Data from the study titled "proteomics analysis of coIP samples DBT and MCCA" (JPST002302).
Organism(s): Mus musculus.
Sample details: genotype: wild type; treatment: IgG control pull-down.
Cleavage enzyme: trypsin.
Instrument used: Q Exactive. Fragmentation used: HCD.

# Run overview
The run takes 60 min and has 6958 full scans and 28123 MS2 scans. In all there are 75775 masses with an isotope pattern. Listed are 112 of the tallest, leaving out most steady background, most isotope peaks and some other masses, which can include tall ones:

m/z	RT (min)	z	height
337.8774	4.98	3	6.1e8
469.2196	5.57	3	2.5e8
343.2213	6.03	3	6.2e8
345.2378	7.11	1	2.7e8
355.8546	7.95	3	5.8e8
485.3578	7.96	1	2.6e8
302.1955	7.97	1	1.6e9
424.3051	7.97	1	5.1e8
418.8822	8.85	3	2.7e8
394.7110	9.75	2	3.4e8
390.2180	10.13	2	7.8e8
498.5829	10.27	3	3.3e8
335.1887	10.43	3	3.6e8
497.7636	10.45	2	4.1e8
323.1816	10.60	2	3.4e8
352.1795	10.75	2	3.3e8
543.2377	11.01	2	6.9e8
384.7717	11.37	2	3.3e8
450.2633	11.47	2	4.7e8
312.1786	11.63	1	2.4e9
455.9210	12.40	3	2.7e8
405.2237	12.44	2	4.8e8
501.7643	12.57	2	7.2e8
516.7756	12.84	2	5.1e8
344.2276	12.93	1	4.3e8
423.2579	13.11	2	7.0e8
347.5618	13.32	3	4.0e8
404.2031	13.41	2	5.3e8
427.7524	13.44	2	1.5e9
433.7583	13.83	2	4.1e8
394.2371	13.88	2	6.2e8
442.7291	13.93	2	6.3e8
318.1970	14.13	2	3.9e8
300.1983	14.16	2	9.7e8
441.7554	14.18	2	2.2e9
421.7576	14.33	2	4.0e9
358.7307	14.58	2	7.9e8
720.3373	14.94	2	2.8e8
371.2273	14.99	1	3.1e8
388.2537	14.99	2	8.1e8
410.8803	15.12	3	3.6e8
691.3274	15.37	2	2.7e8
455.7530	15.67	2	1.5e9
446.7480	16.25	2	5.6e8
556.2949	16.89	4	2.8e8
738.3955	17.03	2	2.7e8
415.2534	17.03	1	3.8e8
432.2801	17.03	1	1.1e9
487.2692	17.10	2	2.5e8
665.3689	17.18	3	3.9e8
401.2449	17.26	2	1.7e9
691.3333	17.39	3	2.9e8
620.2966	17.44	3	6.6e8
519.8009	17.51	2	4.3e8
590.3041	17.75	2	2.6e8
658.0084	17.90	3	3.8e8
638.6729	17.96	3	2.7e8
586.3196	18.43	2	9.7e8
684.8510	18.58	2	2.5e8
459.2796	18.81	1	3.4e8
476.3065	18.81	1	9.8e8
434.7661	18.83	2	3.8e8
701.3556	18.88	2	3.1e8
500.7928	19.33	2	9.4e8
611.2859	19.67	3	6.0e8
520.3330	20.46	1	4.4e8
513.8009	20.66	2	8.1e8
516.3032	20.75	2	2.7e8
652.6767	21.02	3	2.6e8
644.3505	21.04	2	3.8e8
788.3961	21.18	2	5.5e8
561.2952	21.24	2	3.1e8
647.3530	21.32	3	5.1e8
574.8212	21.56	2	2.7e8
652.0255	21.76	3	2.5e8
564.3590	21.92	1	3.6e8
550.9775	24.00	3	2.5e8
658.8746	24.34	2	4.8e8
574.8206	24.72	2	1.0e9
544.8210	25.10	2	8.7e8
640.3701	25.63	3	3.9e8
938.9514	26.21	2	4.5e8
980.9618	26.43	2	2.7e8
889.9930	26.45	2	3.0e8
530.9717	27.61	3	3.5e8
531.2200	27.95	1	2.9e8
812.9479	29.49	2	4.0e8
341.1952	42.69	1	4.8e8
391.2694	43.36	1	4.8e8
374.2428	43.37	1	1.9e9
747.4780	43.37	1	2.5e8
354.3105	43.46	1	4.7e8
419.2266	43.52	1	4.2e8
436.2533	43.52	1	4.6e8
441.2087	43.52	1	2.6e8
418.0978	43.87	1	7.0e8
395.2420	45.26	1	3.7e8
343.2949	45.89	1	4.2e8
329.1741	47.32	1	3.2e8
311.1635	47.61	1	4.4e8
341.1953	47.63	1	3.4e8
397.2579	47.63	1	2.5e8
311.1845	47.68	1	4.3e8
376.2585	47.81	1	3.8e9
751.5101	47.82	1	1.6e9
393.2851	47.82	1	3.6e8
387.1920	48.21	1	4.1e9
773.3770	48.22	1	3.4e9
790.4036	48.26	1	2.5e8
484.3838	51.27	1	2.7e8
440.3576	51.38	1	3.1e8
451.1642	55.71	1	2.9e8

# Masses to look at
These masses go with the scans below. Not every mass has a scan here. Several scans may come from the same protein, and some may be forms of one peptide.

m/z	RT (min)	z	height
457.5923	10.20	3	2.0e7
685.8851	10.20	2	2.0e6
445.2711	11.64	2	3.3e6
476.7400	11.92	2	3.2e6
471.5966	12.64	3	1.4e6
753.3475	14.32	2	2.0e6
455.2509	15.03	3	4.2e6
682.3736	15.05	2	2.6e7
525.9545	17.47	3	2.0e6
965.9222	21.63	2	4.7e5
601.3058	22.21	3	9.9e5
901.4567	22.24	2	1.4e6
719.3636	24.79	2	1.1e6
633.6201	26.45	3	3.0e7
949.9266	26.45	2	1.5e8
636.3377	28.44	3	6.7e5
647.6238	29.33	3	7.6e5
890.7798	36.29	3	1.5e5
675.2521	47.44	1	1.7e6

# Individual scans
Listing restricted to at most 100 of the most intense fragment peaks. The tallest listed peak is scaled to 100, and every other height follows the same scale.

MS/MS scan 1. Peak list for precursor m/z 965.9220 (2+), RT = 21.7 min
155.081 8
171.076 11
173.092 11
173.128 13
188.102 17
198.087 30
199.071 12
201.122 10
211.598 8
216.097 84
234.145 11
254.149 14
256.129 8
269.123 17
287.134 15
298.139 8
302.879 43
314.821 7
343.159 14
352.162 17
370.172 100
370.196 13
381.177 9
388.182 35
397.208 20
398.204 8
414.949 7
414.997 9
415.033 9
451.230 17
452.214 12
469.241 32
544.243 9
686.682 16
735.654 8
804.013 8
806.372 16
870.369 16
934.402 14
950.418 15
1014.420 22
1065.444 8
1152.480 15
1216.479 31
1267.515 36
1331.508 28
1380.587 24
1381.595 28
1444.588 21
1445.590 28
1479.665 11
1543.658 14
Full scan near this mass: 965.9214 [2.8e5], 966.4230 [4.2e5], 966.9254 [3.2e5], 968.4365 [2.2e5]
Interpreted peaks: 234.145 y2 +SK, 397.208 y3 +Y, 870.369 y6 +YFM(+31.99), 1014.420 y8 +GS, 1216.479 y10 +SD, 1331.508 y11 +D, 1444.588 y12 +L, 1543.658 y13 +V, 216.097 b2 +NT, 287.134 b3 +A, 388.182 b4 +T, 198.087 b2-H2O, 199.071 b2-NH3, 269.123 b3-H2O, 370.172 b4-H2O, 469.241 b5-H2O, 188.102 a2, 155.081 internal TA-H2O, 173.092 internal TA, 173.128 internal TV-CO, 201.122 internal TV, 1445.590 y12 M+1
Peptide matches: {"NTATVLDSDGSYFM(+31.99)YSK": "strong, 85%"}
From: Ig-like domain-containing protein (Q9D8L4)

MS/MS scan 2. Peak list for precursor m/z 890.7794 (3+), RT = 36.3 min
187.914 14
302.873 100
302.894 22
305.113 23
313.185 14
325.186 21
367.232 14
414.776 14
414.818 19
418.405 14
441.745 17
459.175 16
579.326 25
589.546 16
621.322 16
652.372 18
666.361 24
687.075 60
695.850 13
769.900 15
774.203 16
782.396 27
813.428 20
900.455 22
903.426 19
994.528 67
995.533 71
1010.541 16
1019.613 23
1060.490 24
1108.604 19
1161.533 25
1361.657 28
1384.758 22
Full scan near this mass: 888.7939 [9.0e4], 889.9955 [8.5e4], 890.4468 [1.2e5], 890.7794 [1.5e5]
Interpreted peaks: 579.326 y5, 666.361 y6 +S, 813.428 y7 +F, 900.455 y8 +S, 1060.490 y9 +C(+57.02), 1161.533 y10 +T, 1361.657 y12 +SL, 782.396 b8, 325.186 internal GPGI
Peptide matches: {"ESGPGILQPSQTLSLTC(+57.02)SFSGFSLR as its M+1 isotope": "strong, 90%"}
From: Anti-human Fc gamma receptor III 3G8 gamma heavy chain variable region (Q811U5)

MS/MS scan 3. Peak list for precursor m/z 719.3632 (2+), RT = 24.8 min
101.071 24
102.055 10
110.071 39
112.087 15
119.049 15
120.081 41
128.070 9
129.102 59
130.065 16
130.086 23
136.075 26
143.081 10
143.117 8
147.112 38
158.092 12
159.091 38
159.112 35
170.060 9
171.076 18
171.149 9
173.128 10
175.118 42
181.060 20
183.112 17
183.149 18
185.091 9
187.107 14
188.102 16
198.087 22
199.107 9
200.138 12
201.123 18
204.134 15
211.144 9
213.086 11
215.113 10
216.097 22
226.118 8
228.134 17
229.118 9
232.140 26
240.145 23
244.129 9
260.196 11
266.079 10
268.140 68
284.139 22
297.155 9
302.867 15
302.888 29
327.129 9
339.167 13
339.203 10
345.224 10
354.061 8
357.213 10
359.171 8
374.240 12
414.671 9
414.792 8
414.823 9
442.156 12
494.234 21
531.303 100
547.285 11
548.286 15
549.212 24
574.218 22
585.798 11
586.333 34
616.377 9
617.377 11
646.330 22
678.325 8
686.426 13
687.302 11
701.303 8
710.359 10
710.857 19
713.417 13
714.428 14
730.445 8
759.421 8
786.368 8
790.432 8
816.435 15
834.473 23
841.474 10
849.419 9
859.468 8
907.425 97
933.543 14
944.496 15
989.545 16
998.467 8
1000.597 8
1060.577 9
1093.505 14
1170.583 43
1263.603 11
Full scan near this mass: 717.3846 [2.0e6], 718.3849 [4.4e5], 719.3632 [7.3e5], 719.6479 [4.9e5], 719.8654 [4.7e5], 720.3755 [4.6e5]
Interpreted peaks: 175.118 y1 +R, 232.140 y2 +G, 345.224 y3 +I, 531.303 y4 +W, 646.330 y5 +D, 816.435 y7 +GL, 944.496 y8 +Q, 1170.583 y10 +PE, 585.798 y10^2, 268.140 b2 +(-17.03)-QR, 494.234 b4 +PE, 907.425 b8, 1093.505 b9 +W, 1263.603 b11 +IG, 158.092 y1-NH3, 215.113 y2-NH3, 240.145 a2, 710.359 parent-H2O^2, 710.857 parent-NH3^2, 101.071 Imm-Q, 102.055 Imm-E, 112.087 Imm-R-NH3, 159.091 Imm-W
Peptide matches: {"(-17.03)-QRPEQGLDWIGR": "very strong, 99%"}
From: a variant or close relative of Ig-like domain-containing protein (Q9D8L4)

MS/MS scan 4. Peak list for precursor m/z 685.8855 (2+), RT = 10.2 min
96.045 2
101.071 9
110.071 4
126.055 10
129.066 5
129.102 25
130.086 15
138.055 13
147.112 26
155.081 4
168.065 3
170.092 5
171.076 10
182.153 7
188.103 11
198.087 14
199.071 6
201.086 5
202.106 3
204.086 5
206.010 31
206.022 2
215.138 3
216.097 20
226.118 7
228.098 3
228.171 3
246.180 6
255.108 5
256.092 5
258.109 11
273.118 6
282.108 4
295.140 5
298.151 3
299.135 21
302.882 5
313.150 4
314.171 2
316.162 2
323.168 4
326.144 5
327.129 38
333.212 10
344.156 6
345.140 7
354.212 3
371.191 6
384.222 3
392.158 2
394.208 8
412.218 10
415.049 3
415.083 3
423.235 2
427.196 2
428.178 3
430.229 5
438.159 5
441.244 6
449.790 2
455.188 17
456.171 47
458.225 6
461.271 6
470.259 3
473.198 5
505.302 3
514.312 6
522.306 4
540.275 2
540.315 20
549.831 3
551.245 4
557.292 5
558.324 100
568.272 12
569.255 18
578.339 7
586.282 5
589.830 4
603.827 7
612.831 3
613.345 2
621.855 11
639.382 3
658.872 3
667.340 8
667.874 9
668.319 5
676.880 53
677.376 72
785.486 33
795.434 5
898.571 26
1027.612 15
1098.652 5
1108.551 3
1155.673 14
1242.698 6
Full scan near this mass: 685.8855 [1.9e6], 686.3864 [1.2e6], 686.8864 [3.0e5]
Interpreted peaks: 147.112 y1 +K, 246.180 y2 +V, 333.212 y3 +S, 461.271 y5 +GA, 558.324 y6 +P, 785.486 y8 +VK, 898.571 y9 +L, 449.790 y9^2, 1027.612 y10 +E, 514.312 y10^2, 1098.652 y11 +A, 549.831 y11^2, 1155.673 y12 +G, 578.339 y12^2, 1242.698 y13 +S, 621.855 y13^2, 216.097 b2 +QS, 273.118 b3 +G, 344.156 b4 +A, 473.198 b5 +E, 586.282 b6 +L, 612.831 b13^2, 129.102 y1-H2O, 130.086 y1-NH3, 228.171 y2-H2O, 540.315 y6-H2O, 505.302 y10-H2O^2, 613.345 y13-NH3^2, 198.087 b2-H2O, 199.071 b2-NH3, 255.108 b3-H2O, 256.092 b3-NH3, 326.144 b4-H2O, 327.129 b4-NH3, 455.188 b5-H2O, 456.171 b5-NH3, 568.272 b6-H2O, 569.255 b6-NH3, 667.340 b7-H2O, 668.319 b7-NH3, 795.434 b8-H2O, 1108.551 b12-NH3, 603.827 b13-H2O^2, 101.071 a1, 188.103 a2, 316.162 a4, 676.880 parent-H2O^2, 677.376 parent-NH3^2, 129.066 internal GA, 155.081 internal PG, 201.086 internal AE, 226.118 internal PGA, 258.109 internal GAE, 313.150 internal PGAS, 314.171 internal AEL, 345.140 internal SGAE, 354.212 internal KPGA, 371.191 internal GAEL, 412.218 internal PGASV
Peptide matches: {"QSGAELVKPGASVK": "very strong, 99%"}
From: Ig-like domain-containing protein (Q9D8L4)

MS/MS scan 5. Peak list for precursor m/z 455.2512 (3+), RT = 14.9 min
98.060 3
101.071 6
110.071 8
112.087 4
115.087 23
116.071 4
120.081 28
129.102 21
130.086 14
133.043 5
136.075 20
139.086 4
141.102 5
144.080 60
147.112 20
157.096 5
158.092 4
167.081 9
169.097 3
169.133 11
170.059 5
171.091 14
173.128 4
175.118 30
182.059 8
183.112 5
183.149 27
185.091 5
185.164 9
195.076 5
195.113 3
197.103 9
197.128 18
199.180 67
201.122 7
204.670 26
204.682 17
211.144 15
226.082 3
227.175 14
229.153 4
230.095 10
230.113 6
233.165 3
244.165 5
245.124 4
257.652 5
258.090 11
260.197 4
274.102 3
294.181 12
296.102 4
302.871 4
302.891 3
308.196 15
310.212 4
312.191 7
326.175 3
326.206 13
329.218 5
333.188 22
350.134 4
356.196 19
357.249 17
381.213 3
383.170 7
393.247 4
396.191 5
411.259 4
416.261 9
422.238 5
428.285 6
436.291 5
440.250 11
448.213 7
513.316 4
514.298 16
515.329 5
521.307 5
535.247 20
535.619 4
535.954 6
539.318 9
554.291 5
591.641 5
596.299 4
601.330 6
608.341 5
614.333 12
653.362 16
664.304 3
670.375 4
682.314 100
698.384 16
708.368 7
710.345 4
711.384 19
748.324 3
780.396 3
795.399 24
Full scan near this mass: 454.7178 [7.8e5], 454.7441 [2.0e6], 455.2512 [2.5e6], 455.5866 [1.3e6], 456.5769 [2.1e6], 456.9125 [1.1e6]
Interpreted peaks: 147.112 y1 +K, 260.197 y2 +L, 357.249 y3 +P, 614.333 y5 +C(+57.02)P, 711.384 y6 +P, 356.196 y6^2, 197.128 b2 +VP, 310.212 b3 +I, 411.259 b4 +T, 539.318 b5 +Q, 653.362 b6 +N, 129.102 y1-H2O, 130.086 y1-NH3, 436.291 y4-H2O, 393.247 b4-H2O, 521.307 b5-H2O, 169.133 a2, 101.071 Imm-Q, 133.043 Imm-C(cam)
Peptide matches: {"VPITQNPC(+57.02)PPLK": "very strong, 99%"}
From: Ig-like domain-containing protein (Q9D8L4)

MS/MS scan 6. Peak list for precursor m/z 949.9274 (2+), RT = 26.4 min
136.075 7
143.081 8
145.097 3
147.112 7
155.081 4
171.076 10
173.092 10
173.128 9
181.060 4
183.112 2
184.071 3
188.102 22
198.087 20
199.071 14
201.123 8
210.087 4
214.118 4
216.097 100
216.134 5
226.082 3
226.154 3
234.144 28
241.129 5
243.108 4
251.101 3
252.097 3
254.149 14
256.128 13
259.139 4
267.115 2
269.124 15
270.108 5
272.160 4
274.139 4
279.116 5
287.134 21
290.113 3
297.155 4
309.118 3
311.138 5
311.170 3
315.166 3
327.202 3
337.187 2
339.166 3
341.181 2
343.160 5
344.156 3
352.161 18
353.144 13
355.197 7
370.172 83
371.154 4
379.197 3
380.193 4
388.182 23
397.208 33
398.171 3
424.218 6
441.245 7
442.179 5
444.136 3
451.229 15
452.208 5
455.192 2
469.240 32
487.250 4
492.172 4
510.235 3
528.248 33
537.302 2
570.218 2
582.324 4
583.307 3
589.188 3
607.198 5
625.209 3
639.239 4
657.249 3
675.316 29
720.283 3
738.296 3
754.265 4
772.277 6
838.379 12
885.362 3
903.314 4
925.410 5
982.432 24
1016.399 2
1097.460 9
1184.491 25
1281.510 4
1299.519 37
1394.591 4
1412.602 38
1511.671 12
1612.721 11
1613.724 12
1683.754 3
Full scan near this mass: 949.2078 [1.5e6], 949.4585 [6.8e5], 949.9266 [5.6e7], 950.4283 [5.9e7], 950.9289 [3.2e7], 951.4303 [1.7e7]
Compared with scan 1, the neutral mass is about 31.99 Da lighter. Recurring here: that scan's b2, b3, b4, y2 and y3. Moved by the same mass: that scan's y6 to 838.379, y8 to 982.432, y10 to 1184.491, y11 to 1299.519, y12 to 1412.602.
Interpreted peaks: 147.112 y1 +K, 234.144 y2 +S, 397.208 y3 +Y, 528.248 y4 +M, 675.316 y5 +F, 838.379 y6 +Y, 925.410 y7 +S, 982.432 y8 +G, 1097.460 y9 +D, 1184.491 y10 +S, 1299.519 y11 +D, 1412.602 y12 +L, 1511.671 y13 +V, 1612.721 y14 +T, 1683.754 y15 +A, 216.097 b2 +NT, 287.134 b3 +A, 388.182 b4 +T, 487.250 b5 +V, 216.134 y2-H2O, 379.197 y3-H2O, 510.235 y4-H2O, 1281.510 y11-H2O, 1394.591 y12-H2O, 198.087 b2-H2O, 199.071 b2-NH3, 269.124 b3-H2O, 270.108 b3-NH3, 370.172 b4-H2O, 371.154 b4-NH3, 469.240 b5-H2O, 582.324 b6-H2O, 583.307 b6-NH3, 188.102 a2, 259.139 a3, 145.097 internal TA-CO, 155.081 internal TA-H2O, 173.092 internal TA, 173.128 internal TV-CO, 183.112 internal TV-H2O, 201.123 internal TV, 251.101 internal SY, 254.149 internal ATV-H2O, 256.128 internal TAT-H2O, 272.160 internal ATV, 274.139 internal TAT, 279.116 internal FM, 311.138 internal YF, 398.171 internal SYF, 442.179 internal YFM, 455.192 internal GSYF, 136.075 Imm-Y, 1613.724 y14 M+1
Peptide matches: {"NTATVLDSDGSYFMYSK": "very strong, 99%"}
From: Ig-like domain-containing protein (Q9D8L4)

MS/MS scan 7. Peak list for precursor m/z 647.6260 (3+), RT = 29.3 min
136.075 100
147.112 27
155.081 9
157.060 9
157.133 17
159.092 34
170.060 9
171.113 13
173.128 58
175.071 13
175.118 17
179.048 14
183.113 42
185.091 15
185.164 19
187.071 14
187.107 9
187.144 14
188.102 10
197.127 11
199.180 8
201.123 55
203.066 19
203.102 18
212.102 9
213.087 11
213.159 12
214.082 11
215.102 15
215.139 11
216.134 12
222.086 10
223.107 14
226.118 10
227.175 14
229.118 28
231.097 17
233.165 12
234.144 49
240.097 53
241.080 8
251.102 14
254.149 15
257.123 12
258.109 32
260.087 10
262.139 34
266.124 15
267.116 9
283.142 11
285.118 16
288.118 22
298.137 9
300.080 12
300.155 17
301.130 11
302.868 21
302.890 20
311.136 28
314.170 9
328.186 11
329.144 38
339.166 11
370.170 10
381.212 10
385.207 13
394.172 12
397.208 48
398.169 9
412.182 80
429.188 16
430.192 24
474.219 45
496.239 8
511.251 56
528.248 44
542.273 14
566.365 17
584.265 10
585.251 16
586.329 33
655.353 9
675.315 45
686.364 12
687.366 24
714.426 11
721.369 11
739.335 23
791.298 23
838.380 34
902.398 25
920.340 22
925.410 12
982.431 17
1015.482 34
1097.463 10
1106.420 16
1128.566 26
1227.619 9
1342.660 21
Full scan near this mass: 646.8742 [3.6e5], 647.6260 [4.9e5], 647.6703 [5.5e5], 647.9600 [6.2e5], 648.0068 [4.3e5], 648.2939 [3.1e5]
Compared with scan 6, the neutral mass is about 42.02 Da heavier. The peaks in common include scan 6's y2, y3, y4, y5, y6, y7, y8 and y9. Moved by the same mass: scan 6's b2 to 258.109, b3 to 329.144, b4 to 430.192.
Interpreted peaks: 147.112 y1 +K, 234.144 y2 +S, 397.208 y3 +Y, 528.248 y4 +M, 675.315 y5 +F, 838.380 y6 +Y, 925.410 y7 +S, 982.431 y8 +G, 1097.463 y9 +D, 157.060 b1 +(+42.01)-N, 258.109 b2 +T, 329.144 b3 +A, 430.192 b4 +T, 216.134 y2-H2O, 240.097 b2-H2O, 241.080 b2-NH3, 311.136 b3-H2O, 412.182 b4-H2O, 511.251 b5-H2O, 260.087 internal SDG, 328.186 internal VLD, 398.169 internal SYF, 136.075 Imm-Y
Peptide matches: {"(+42.01)-NTATVLDSDGSYFMYSK": "strong, 90%"}
From: Ig-like domain-containing protein (Q9D8L4)

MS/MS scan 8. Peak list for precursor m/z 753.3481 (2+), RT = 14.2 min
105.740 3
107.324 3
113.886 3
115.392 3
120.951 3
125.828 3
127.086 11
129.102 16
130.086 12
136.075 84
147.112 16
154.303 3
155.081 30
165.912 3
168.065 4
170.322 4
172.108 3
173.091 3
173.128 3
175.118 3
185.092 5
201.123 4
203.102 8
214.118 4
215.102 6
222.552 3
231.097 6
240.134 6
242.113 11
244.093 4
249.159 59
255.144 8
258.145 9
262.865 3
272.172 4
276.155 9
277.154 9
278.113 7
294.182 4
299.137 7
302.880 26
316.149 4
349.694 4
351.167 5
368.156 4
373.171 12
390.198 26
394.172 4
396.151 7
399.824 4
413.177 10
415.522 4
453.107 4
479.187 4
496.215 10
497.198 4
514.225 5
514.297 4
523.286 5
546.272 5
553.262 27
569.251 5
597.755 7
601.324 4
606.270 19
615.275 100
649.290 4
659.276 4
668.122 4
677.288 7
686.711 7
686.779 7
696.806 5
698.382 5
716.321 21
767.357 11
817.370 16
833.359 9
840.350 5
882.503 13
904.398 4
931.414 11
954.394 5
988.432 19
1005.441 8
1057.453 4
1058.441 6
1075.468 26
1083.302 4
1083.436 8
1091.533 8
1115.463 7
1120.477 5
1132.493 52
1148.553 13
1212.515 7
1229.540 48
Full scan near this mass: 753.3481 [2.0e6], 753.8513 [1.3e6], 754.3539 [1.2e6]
Interpreted peaks: 147.112 y1 +K, 276.155 y2 +E, 390.198 y3 +N, 553.262 y4 +Y, 716.321 y5 +Y, 817.370 y6 +T, 931.414 y7 +N, 988.432 y8 +G, 1075.468 y9 +S, 1132.493 y10 +G, 1229.540 y11 +P, 615.275 y11^2, 696.806 y12^2 +Y, 277.154 b2 +IY, 129.102 y1-H2O, 130.086 y1-NH3, 258.145 y2-H2O, 373.171 y3-NH3, 1057.453 y9-H2O, 1058.441 y9-NH3, 1115.463 y10-NH3, 606.270 y11-H2O^2, 249.159 a2, 127.086 internal PG-CO, 155.081 internal PG, 242.113 internal PGS, 244.093 internal NE, 278.113 internal YN, 299.137 internal PGSG, 413.177 internal PGSGN, 514.225 internal PGSGNT, 136.075 Imm-Y
Peptide matches: {"IYPGSGNTYYNEK": "very strong, 99%"}
From: a variant or close relative of Ig-like domain-containing protein (Q9D8L4)
Likely also present: TEQGPQVDETQFK/2 at m/z 753.86, with 231.097 b2, 294.182 y2, 523.286 y4, 767.357 y6, 1091.533 y9, 1148.553 y10

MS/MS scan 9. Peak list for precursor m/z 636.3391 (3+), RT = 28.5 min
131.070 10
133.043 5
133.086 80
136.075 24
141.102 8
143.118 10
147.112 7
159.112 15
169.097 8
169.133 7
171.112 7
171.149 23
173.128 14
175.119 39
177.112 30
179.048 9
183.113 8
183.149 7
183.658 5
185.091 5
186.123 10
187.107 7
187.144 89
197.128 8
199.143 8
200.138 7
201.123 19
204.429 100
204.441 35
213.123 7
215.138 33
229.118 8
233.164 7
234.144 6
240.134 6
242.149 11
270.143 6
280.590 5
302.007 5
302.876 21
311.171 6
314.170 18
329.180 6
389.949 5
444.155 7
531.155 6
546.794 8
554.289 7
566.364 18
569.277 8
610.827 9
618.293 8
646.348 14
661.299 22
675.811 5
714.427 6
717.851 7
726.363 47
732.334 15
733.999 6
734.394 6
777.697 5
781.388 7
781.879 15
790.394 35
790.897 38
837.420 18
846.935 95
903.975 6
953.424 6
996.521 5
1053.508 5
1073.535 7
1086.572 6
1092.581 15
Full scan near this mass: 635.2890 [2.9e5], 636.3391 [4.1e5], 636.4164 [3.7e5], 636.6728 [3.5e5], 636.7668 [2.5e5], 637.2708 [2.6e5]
Interpreted peaks: 175.119 y1 +R, 837.420 y7, 554.289 y9^2 +NR, 610.827 y10^2 +L, 646.348 y11^2 +A, 726.363 y12^2 +C(+57.02), 790.394 y13^2 +Q, 846.935 y14^2 +L, 215.138 b2 +TI, 717.851 y12-NH3^2, 781.388 y13-H2O^2, 781.879 y13-NH3^2, 197.128 b2-H2O, 187.144 a2, 133.043 Imm-C(cam), 790.897 y13^2 M+1
Peptide matches: {"TILQC(+57.02)ALNRPAFFAER": "strong, 90%"}
From: Annexin A7 (Anxa7, Q07076)

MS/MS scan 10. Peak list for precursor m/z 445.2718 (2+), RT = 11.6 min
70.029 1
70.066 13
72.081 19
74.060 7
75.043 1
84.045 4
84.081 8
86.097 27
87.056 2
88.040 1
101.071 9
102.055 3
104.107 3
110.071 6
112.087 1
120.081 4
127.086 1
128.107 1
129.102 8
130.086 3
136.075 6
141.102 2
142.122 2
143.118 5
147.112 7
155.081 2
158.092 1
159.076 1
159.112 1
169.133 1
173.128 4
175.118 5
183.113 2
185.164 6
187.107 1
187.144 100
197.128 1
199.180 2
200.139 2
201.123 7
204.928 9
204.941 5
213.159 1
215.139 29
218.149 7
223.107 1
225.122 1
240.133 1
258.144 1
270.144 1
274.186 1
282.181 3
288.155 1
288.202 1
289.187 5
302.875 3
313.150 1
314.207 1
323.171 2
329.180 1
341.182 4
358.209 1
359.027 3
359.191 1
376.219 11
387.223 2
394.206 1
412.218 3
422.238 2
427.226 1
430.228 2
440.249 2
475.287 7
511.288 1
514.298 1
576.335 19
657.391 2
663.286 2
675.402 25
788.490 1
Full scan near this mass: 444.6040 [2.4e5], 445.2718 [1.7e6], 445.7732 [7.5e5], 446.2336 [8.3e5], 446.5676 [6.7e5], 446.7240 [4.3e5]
Interpreted peaks: 147.112 y1 +K, 218.149 y2 +A, 289.187 y3 +A, 376.219 y4 +S, 475.287 y5 +V, 576.335 y6 +T, 675.402 y7 +V, 788.490 y8 +L, 215.139 b2 +TL, 314.207 b3 +V, 129.102 y1-H2O, 130.086 y1-NH3, 200.139 y2-H2O, 201.123 y2-NH3, 358.209 y4-H2O, 359.191 y4-NH3, 657.391 y7-H2O, 197.128 b2-H2O, 74.060 a1, 187.144 a2, 159.076 internal SA, 159.112 internal VS-CO, 185.164 internal LV-CO, 187.107 internal VS, 213.159 internal LV, 240.133 internal VSA-H2O, 258.144 internal VSA, 270.144 internal TVS-H2O, 288.155 internal TVS, 329.180 internal VSAA, 387.223 internal VTVS, 72.081 Imm-V, 84.081 Imm-K-NH3, 86.097 Imm-L/I
Peptide matches: {"TLVTVSAAK": "very strong, 99%"}
From: Ig-like domain-containing protein (Q9D8L4)

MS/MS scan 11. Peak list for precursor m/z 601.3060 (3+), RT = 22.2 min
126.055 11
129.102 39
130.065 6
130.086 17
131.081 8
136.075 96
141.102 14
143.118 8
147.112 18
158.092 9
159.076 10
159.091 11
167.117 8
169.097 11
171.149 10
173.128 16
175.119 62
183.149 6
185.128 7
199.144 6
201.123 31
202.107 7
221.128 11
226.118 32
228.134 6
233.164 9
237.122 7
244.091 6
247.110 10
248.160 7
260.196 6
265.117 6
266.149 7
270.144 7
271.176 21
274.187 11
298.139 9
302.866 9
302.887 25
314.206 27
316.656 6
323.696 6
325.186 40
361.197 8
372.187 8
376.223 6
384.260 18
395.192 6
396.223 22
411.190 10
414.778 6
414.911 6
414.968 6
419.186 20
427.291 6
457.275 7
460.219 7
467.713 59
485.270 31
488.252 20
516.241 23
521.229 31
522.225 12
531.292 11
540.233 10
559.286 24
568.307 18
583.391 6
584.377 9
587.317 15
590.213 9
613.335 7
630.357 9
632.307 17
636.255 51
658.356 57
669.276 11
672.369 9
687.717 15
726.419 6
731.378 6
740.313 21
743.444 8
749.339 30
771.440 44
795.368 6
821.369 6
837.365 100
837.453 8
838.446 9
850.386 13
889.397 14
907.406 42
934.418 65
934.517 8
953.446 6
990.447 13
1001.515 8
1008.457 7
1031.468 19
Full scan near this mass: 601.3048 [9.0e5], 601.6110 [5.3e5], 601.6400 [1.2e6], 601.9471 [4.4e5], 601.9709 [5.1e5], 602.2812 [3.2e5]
Interpreted peaks: 147.112 y1 +K, 248.160 y2 +T, 411.190 y3 +M(+31.99), 540.233 y4 +E, 669.276 y5 +E, 740.313 y6 +A, 837.365 y7 +P, 419.186 y7^2, 934.418 y8 +P, 467.713 y8^2, 1031.468 y9 +P, 516.241 y9^2, 169.097 b2 +AP, 396.223 b4 +QV, 559.286 b5 +Y, 658.356 b6 +V, 771.440 b7 +L, 129.102 y1-H2O, 130.086 y1-NH3, 522.225 y4-H2O, 141.102 a2, 531.292 a5, 630.357 a6, 743.444 a7, 266.149 internal PPA, 298.139 internal PAE, 325.186 internal PQV, 376.223 internal YVL, 395.192 internal PPAE, 488.252 internal PQVY, 587.317 internal PQVYV, 590.213 internal PAEEM(+31.99), 136.075 Imm-Y
Peptide matches: {"APQVYVLPPPAEEM(+31.99)TK": "strong, 90%"}
From: Ig-like domain-containing protein (Q9D8L4)

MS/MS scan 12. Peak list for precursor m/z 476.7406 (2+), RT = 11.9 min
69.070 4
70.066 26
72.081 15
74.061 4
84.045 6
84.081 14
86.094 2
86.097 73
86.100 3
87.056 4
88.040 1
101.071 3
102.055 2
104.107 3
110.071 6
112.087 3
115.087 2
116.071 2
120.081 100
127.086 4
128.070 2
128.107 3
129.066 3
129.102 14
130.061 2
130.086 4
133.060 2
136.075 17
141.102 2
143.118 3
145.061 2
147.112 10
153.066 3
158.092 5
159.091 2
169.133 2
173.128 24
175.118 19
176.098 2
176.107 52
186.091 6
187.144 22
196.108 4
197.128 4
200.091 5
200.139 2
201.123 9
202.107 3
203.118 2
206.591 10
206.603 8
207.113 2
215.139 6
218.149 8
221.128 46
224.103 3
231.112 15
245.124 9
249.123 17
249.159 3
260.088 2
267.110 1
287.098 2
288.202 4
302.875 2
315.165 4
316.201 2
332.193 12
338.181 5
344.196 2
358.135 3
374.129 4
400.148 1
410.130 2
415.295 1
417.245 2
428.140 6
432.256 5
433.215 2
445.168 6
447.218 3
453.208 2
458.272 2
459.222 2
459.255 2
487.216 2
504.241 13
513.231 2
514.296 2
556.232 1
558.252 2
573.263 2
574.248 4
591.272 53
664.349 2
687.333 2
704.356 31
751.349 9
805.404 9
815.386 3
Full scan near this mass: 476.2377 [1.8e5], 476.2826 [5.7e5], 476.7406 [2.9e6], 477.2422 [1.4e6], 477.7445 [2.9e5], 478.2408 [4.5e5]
Interpreted peaks: 147.112 y1 +K, 218.149 y2 +A, 332.193 y3 +N, 447.218 y4 +D, 504.241 y5 +G, 591.272 y6 +S, 704.356 y7 +I, 805.404 y8 +T, 249.123 b2 +FT, 129.102 y1-H2O, 130.086 y1-NH3, 200.139 y2-H2O, 201.123 y2-NH3, 315.165 y3-NH3, 487.216 y5-NH3, 573.263 y6-H2O, 574.248 y6-NH3, 687.333 y7-NH3, 231.112 b2-H2O, 344.196 b3-H2O, 221.128 a2, 145.061 internal SG, 187.144 internal TI-CO, 197.128 internal TI-H2O, 215.139 internal TI, 260.088 internal SGD, 287.098 internal GDN, 358.135 internal GDNA, 374.129 internal SGDN, 74.061 Imm-T, 84.081 Imm-K-NH3, 86.097 Imm-L/I, 87.056 Imm-N, 88.040 Imm-D, 120.081 Imm-F
Peptide matches: {"FTISGDNAK": "moderate, 75%"}

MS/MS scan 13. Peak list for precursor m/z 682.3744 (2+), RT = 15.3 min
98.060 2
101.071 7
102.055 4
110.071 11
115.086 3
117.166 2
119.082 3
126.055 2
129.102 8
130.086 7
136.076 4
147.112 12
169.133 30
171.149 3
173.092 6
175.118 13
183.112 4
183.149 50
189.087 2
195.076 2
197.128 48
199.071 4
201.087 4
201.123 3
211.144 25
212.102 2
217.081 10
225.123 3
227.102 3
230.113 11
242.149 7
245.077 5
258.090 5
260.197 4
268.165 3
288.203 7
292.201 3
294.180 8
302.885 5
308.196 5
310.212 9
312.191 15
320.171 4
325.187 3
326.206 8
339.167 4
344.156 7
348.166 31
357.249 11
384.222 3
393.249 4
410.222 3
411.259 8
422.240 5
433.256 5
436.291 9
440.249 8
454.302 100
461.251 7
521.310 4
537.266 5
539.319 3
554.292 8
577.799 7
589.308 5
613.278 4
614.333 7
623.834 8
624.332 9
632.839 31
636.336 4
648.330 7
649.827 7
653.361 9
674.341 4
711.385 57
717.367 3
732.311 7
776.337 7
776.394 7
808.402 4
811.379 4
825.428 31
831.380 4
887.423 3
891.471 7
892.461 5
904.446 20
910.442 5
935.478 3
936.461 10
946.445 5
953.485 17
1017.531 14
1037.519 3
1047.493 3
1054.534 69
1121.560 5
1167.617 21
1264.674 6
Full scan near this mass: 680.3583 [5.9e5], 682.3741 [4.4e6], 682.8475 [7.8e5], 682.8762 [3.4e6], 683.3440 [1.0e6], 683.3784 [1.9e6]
Same neutral mass as scan 5, at another charge and at about the same time. The peaks in common include that scan's b4, b5, b6, y1, y2, y3, y5 and y6.
Interpreted peaks: 147.112 y1 +K, 260.197 y2 +L, 357.249 y3 +P, 454.302 y4 +P, 614.333 y5 +C(+57.02), 711.385 y6 +P, 825.428 y7 +N, 953.485 y8 +Q, 1054.534 y9 +T, 1167.617 y10 +I, 1264.674 y11 +P, 632.839 y11^2, 197.128 b2 +VP, 310.212 b3 +I, 411.259 b4 +T, 539.319 b5 +Q, 653.361 b6 +N, 910.442 b8 +PC(+57.02), 129.102 y1-H2O, 130.086 y1-NH3, 436.291 y4-H2O, 808.402 y7-NH3, 936.461 y8-NH3, 623.834 y11-H2O^2, 624.332 y11-NH3^2, 292.201 b3-H2O, 393.249 b4-H2O, 521.310 b5-H2O, 636.336 b6-NH3, 169.133 a2, 183.149 internal PI-CO, 211.144 internal PI, 212.102 internal NP, 230.113 internal TQ, 258.090 internal PC(+57.02), 294.180 internal PIT-H2O, 308.196 internal PPL, 312.191 internal PIT, 344.156 internal TQN, 440.249 internal PITQ, 554.292 internal PITQN, 101.071 Imm-Q
Peptide matches: {"VPITQNPC(+57.02)PPLK": "very strong, 99%"}
From: Ig-like domain-containing protein (Q9D8L4)

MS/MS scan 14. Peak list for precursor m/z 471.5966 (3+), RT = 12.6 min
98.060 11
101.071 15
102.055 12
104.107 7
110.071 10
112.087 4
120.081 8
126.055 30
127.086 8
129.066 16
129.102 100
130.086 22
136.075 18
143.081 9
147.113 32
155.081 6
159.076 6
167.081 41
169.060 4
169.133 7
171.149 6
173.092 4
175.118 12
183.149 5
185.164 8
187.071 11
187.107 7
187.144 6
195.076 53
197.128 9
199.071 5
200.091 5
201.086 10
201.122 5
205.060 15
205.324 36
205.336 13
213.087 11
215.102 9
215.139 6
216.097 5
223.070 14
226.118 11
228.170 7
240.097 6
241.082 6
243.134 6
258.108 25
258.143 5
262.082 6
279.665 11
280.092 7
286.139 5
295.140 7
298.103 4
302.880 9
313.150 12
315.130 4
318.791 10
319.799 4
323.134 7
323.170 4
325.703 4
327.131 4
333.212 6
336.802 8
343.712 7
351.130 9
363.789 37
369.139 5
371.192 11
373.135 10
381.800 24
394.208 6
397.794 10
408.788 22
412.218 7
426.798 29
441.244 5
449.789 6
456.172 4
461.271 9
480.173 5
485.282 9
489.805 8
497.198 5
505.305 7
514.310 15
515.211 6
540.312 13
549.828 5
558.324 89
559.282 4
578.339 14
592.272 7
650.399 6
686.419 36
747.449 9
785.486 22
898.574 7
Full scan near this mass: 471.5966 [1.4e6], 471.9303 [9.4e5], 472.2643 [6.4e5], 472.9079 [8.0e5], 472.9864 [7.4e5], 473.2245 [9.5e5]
Against scan 4, this peptide measures about 42.01 Da heavier. The peaks in common include that scan's y5, y6, y8, y9, y9^2, y10^2, y11^2 and y12^2. Shifted by that mass: that scan's b2 to 258.108, b3 to 315.130, b5 to 515.211.
Interpreted peaks: 147.113 y1 +K, 333.212 y3 +SV, 461.271 y5 +GA, 558.324 y6 +P, 279.665 y6^2, 686.419 y7 +K, 343.712 y7^2, 785.486 y8 +V, 898.574 y9 +L, 449.789 y9^2, 514.310 y10^2 +E, 549.828 y11^2 +A, 578.339 y12^2 +G, 258.108 b2 +(+42.01)-QS, 315.130 b3 +G, 515.211 b5 +AE, 129.102 y1-H2O, 130.086 y1-NH3, 228.170 y2-H2O, 540.312 y6-H2O, 505.305 y10-H2O^2, 240.097 b2-H2O, 241.082 b2-NH3, 298.103 b3-NH3, 369.139 b4-NH3, 497.198 b5-H2O, 143.081 a1, 216.097 internal SGA, 226.118 internal PGA, 258.143 internal ASV, 313.150 internal PGAS, 371.192 internal GAEL, 412.218 internal PGASV, 101.071 Imm-Q, 102.055 Imm-E
Peptide matches: {"(+42.01)-QSGAELVKPGASVK": "moderate, 75%"}
From: Ig-like domain-containing protein (Q9D8L4), if the peptide is right

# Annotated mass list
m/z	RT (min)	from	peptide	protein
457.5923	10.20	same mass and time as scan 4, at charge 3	QSGAELVKPGASVK	Ig-like domain-containing protein (Q9D8L4)
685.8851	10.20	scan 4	QSGAELVKPGASVK	Ig-like domain-containing protein (Q9D8L4)
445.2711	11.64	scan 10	TLVTVSAAK	Ig-like domain-containing protein (Q9D8L4)
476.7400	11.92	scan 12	FTISGDNAK (uncertain)	-
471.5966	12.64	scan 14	(+42.01)-QSGAELVKPGASVK (uncertain)	Ig-like domain-containing protein (Q9D8L4), if the peptide is right
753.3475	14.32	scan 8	IYPGSGNTYYNEK	a variant or close relative of Ig-like domain-containing protein (Q9D8L4)
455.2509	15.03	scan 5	VPITQNPC(+57.02)PPLK	Ig-like domain-containing protein (Q9D8L4)
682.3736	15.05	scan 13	VPITQNPC(+57.02)PPLK	Ig-like domain-containing protein (Q9D8L4)
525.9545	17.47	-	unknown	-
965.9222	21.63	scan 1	NTATVLDSDGSYFM(+31.99)YSK	Ig-like domain-containing protein (Q9D8L4)
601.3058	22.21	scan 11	APQVYVLPPPAEEM(+31.99)TK	Ig-like domain-containing protein (Q9D8L4)
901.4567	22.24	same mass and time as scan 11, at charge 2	APQVYVLPPPAEEM(+31.99)TK	Ig-like domain-containing protein (Q9D8L4)
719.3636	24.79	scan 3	(-17.03)-QRPEQGLDWIGR	a variant or close relative of Ig-like domain-containing protein (Q9D8L4)
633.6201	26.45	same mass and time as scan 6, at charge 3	NTATVLDSDGSYFMYSK	Ig-like domain-containing protein (Q9D8L4)
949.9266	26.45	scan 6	NTATVLDSDGSYFMYSK	Ig-like domain-containing protein (Q9D8L4)
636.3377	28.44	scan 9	TILQC(+57.02)ALNRPAFFAER	Anxa7
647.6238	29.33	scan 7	(+42.01)-NTATVLDSDGSYFMYSK	Ig-like domain-containing protein (Q9D8L4)
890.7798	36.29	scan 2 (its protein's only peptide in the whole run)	ESGPGILQPSQTLSLTC(+57.02)SFSGFSLR as its M+1 isotope	Anti-human Fc gamma receptor III 3G8 gamma heavy chain variable region (Q811U5) (rests on one peptide)
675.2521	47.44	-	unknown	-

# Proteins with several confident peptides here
- Scans 1, 3, 4, 5, 6, 7, 8, 10, 11 and 13: 7 peptides of Ig-like domain-containing protein (Q9D8L4) or of its close relatives. Scan 14 may belong here too.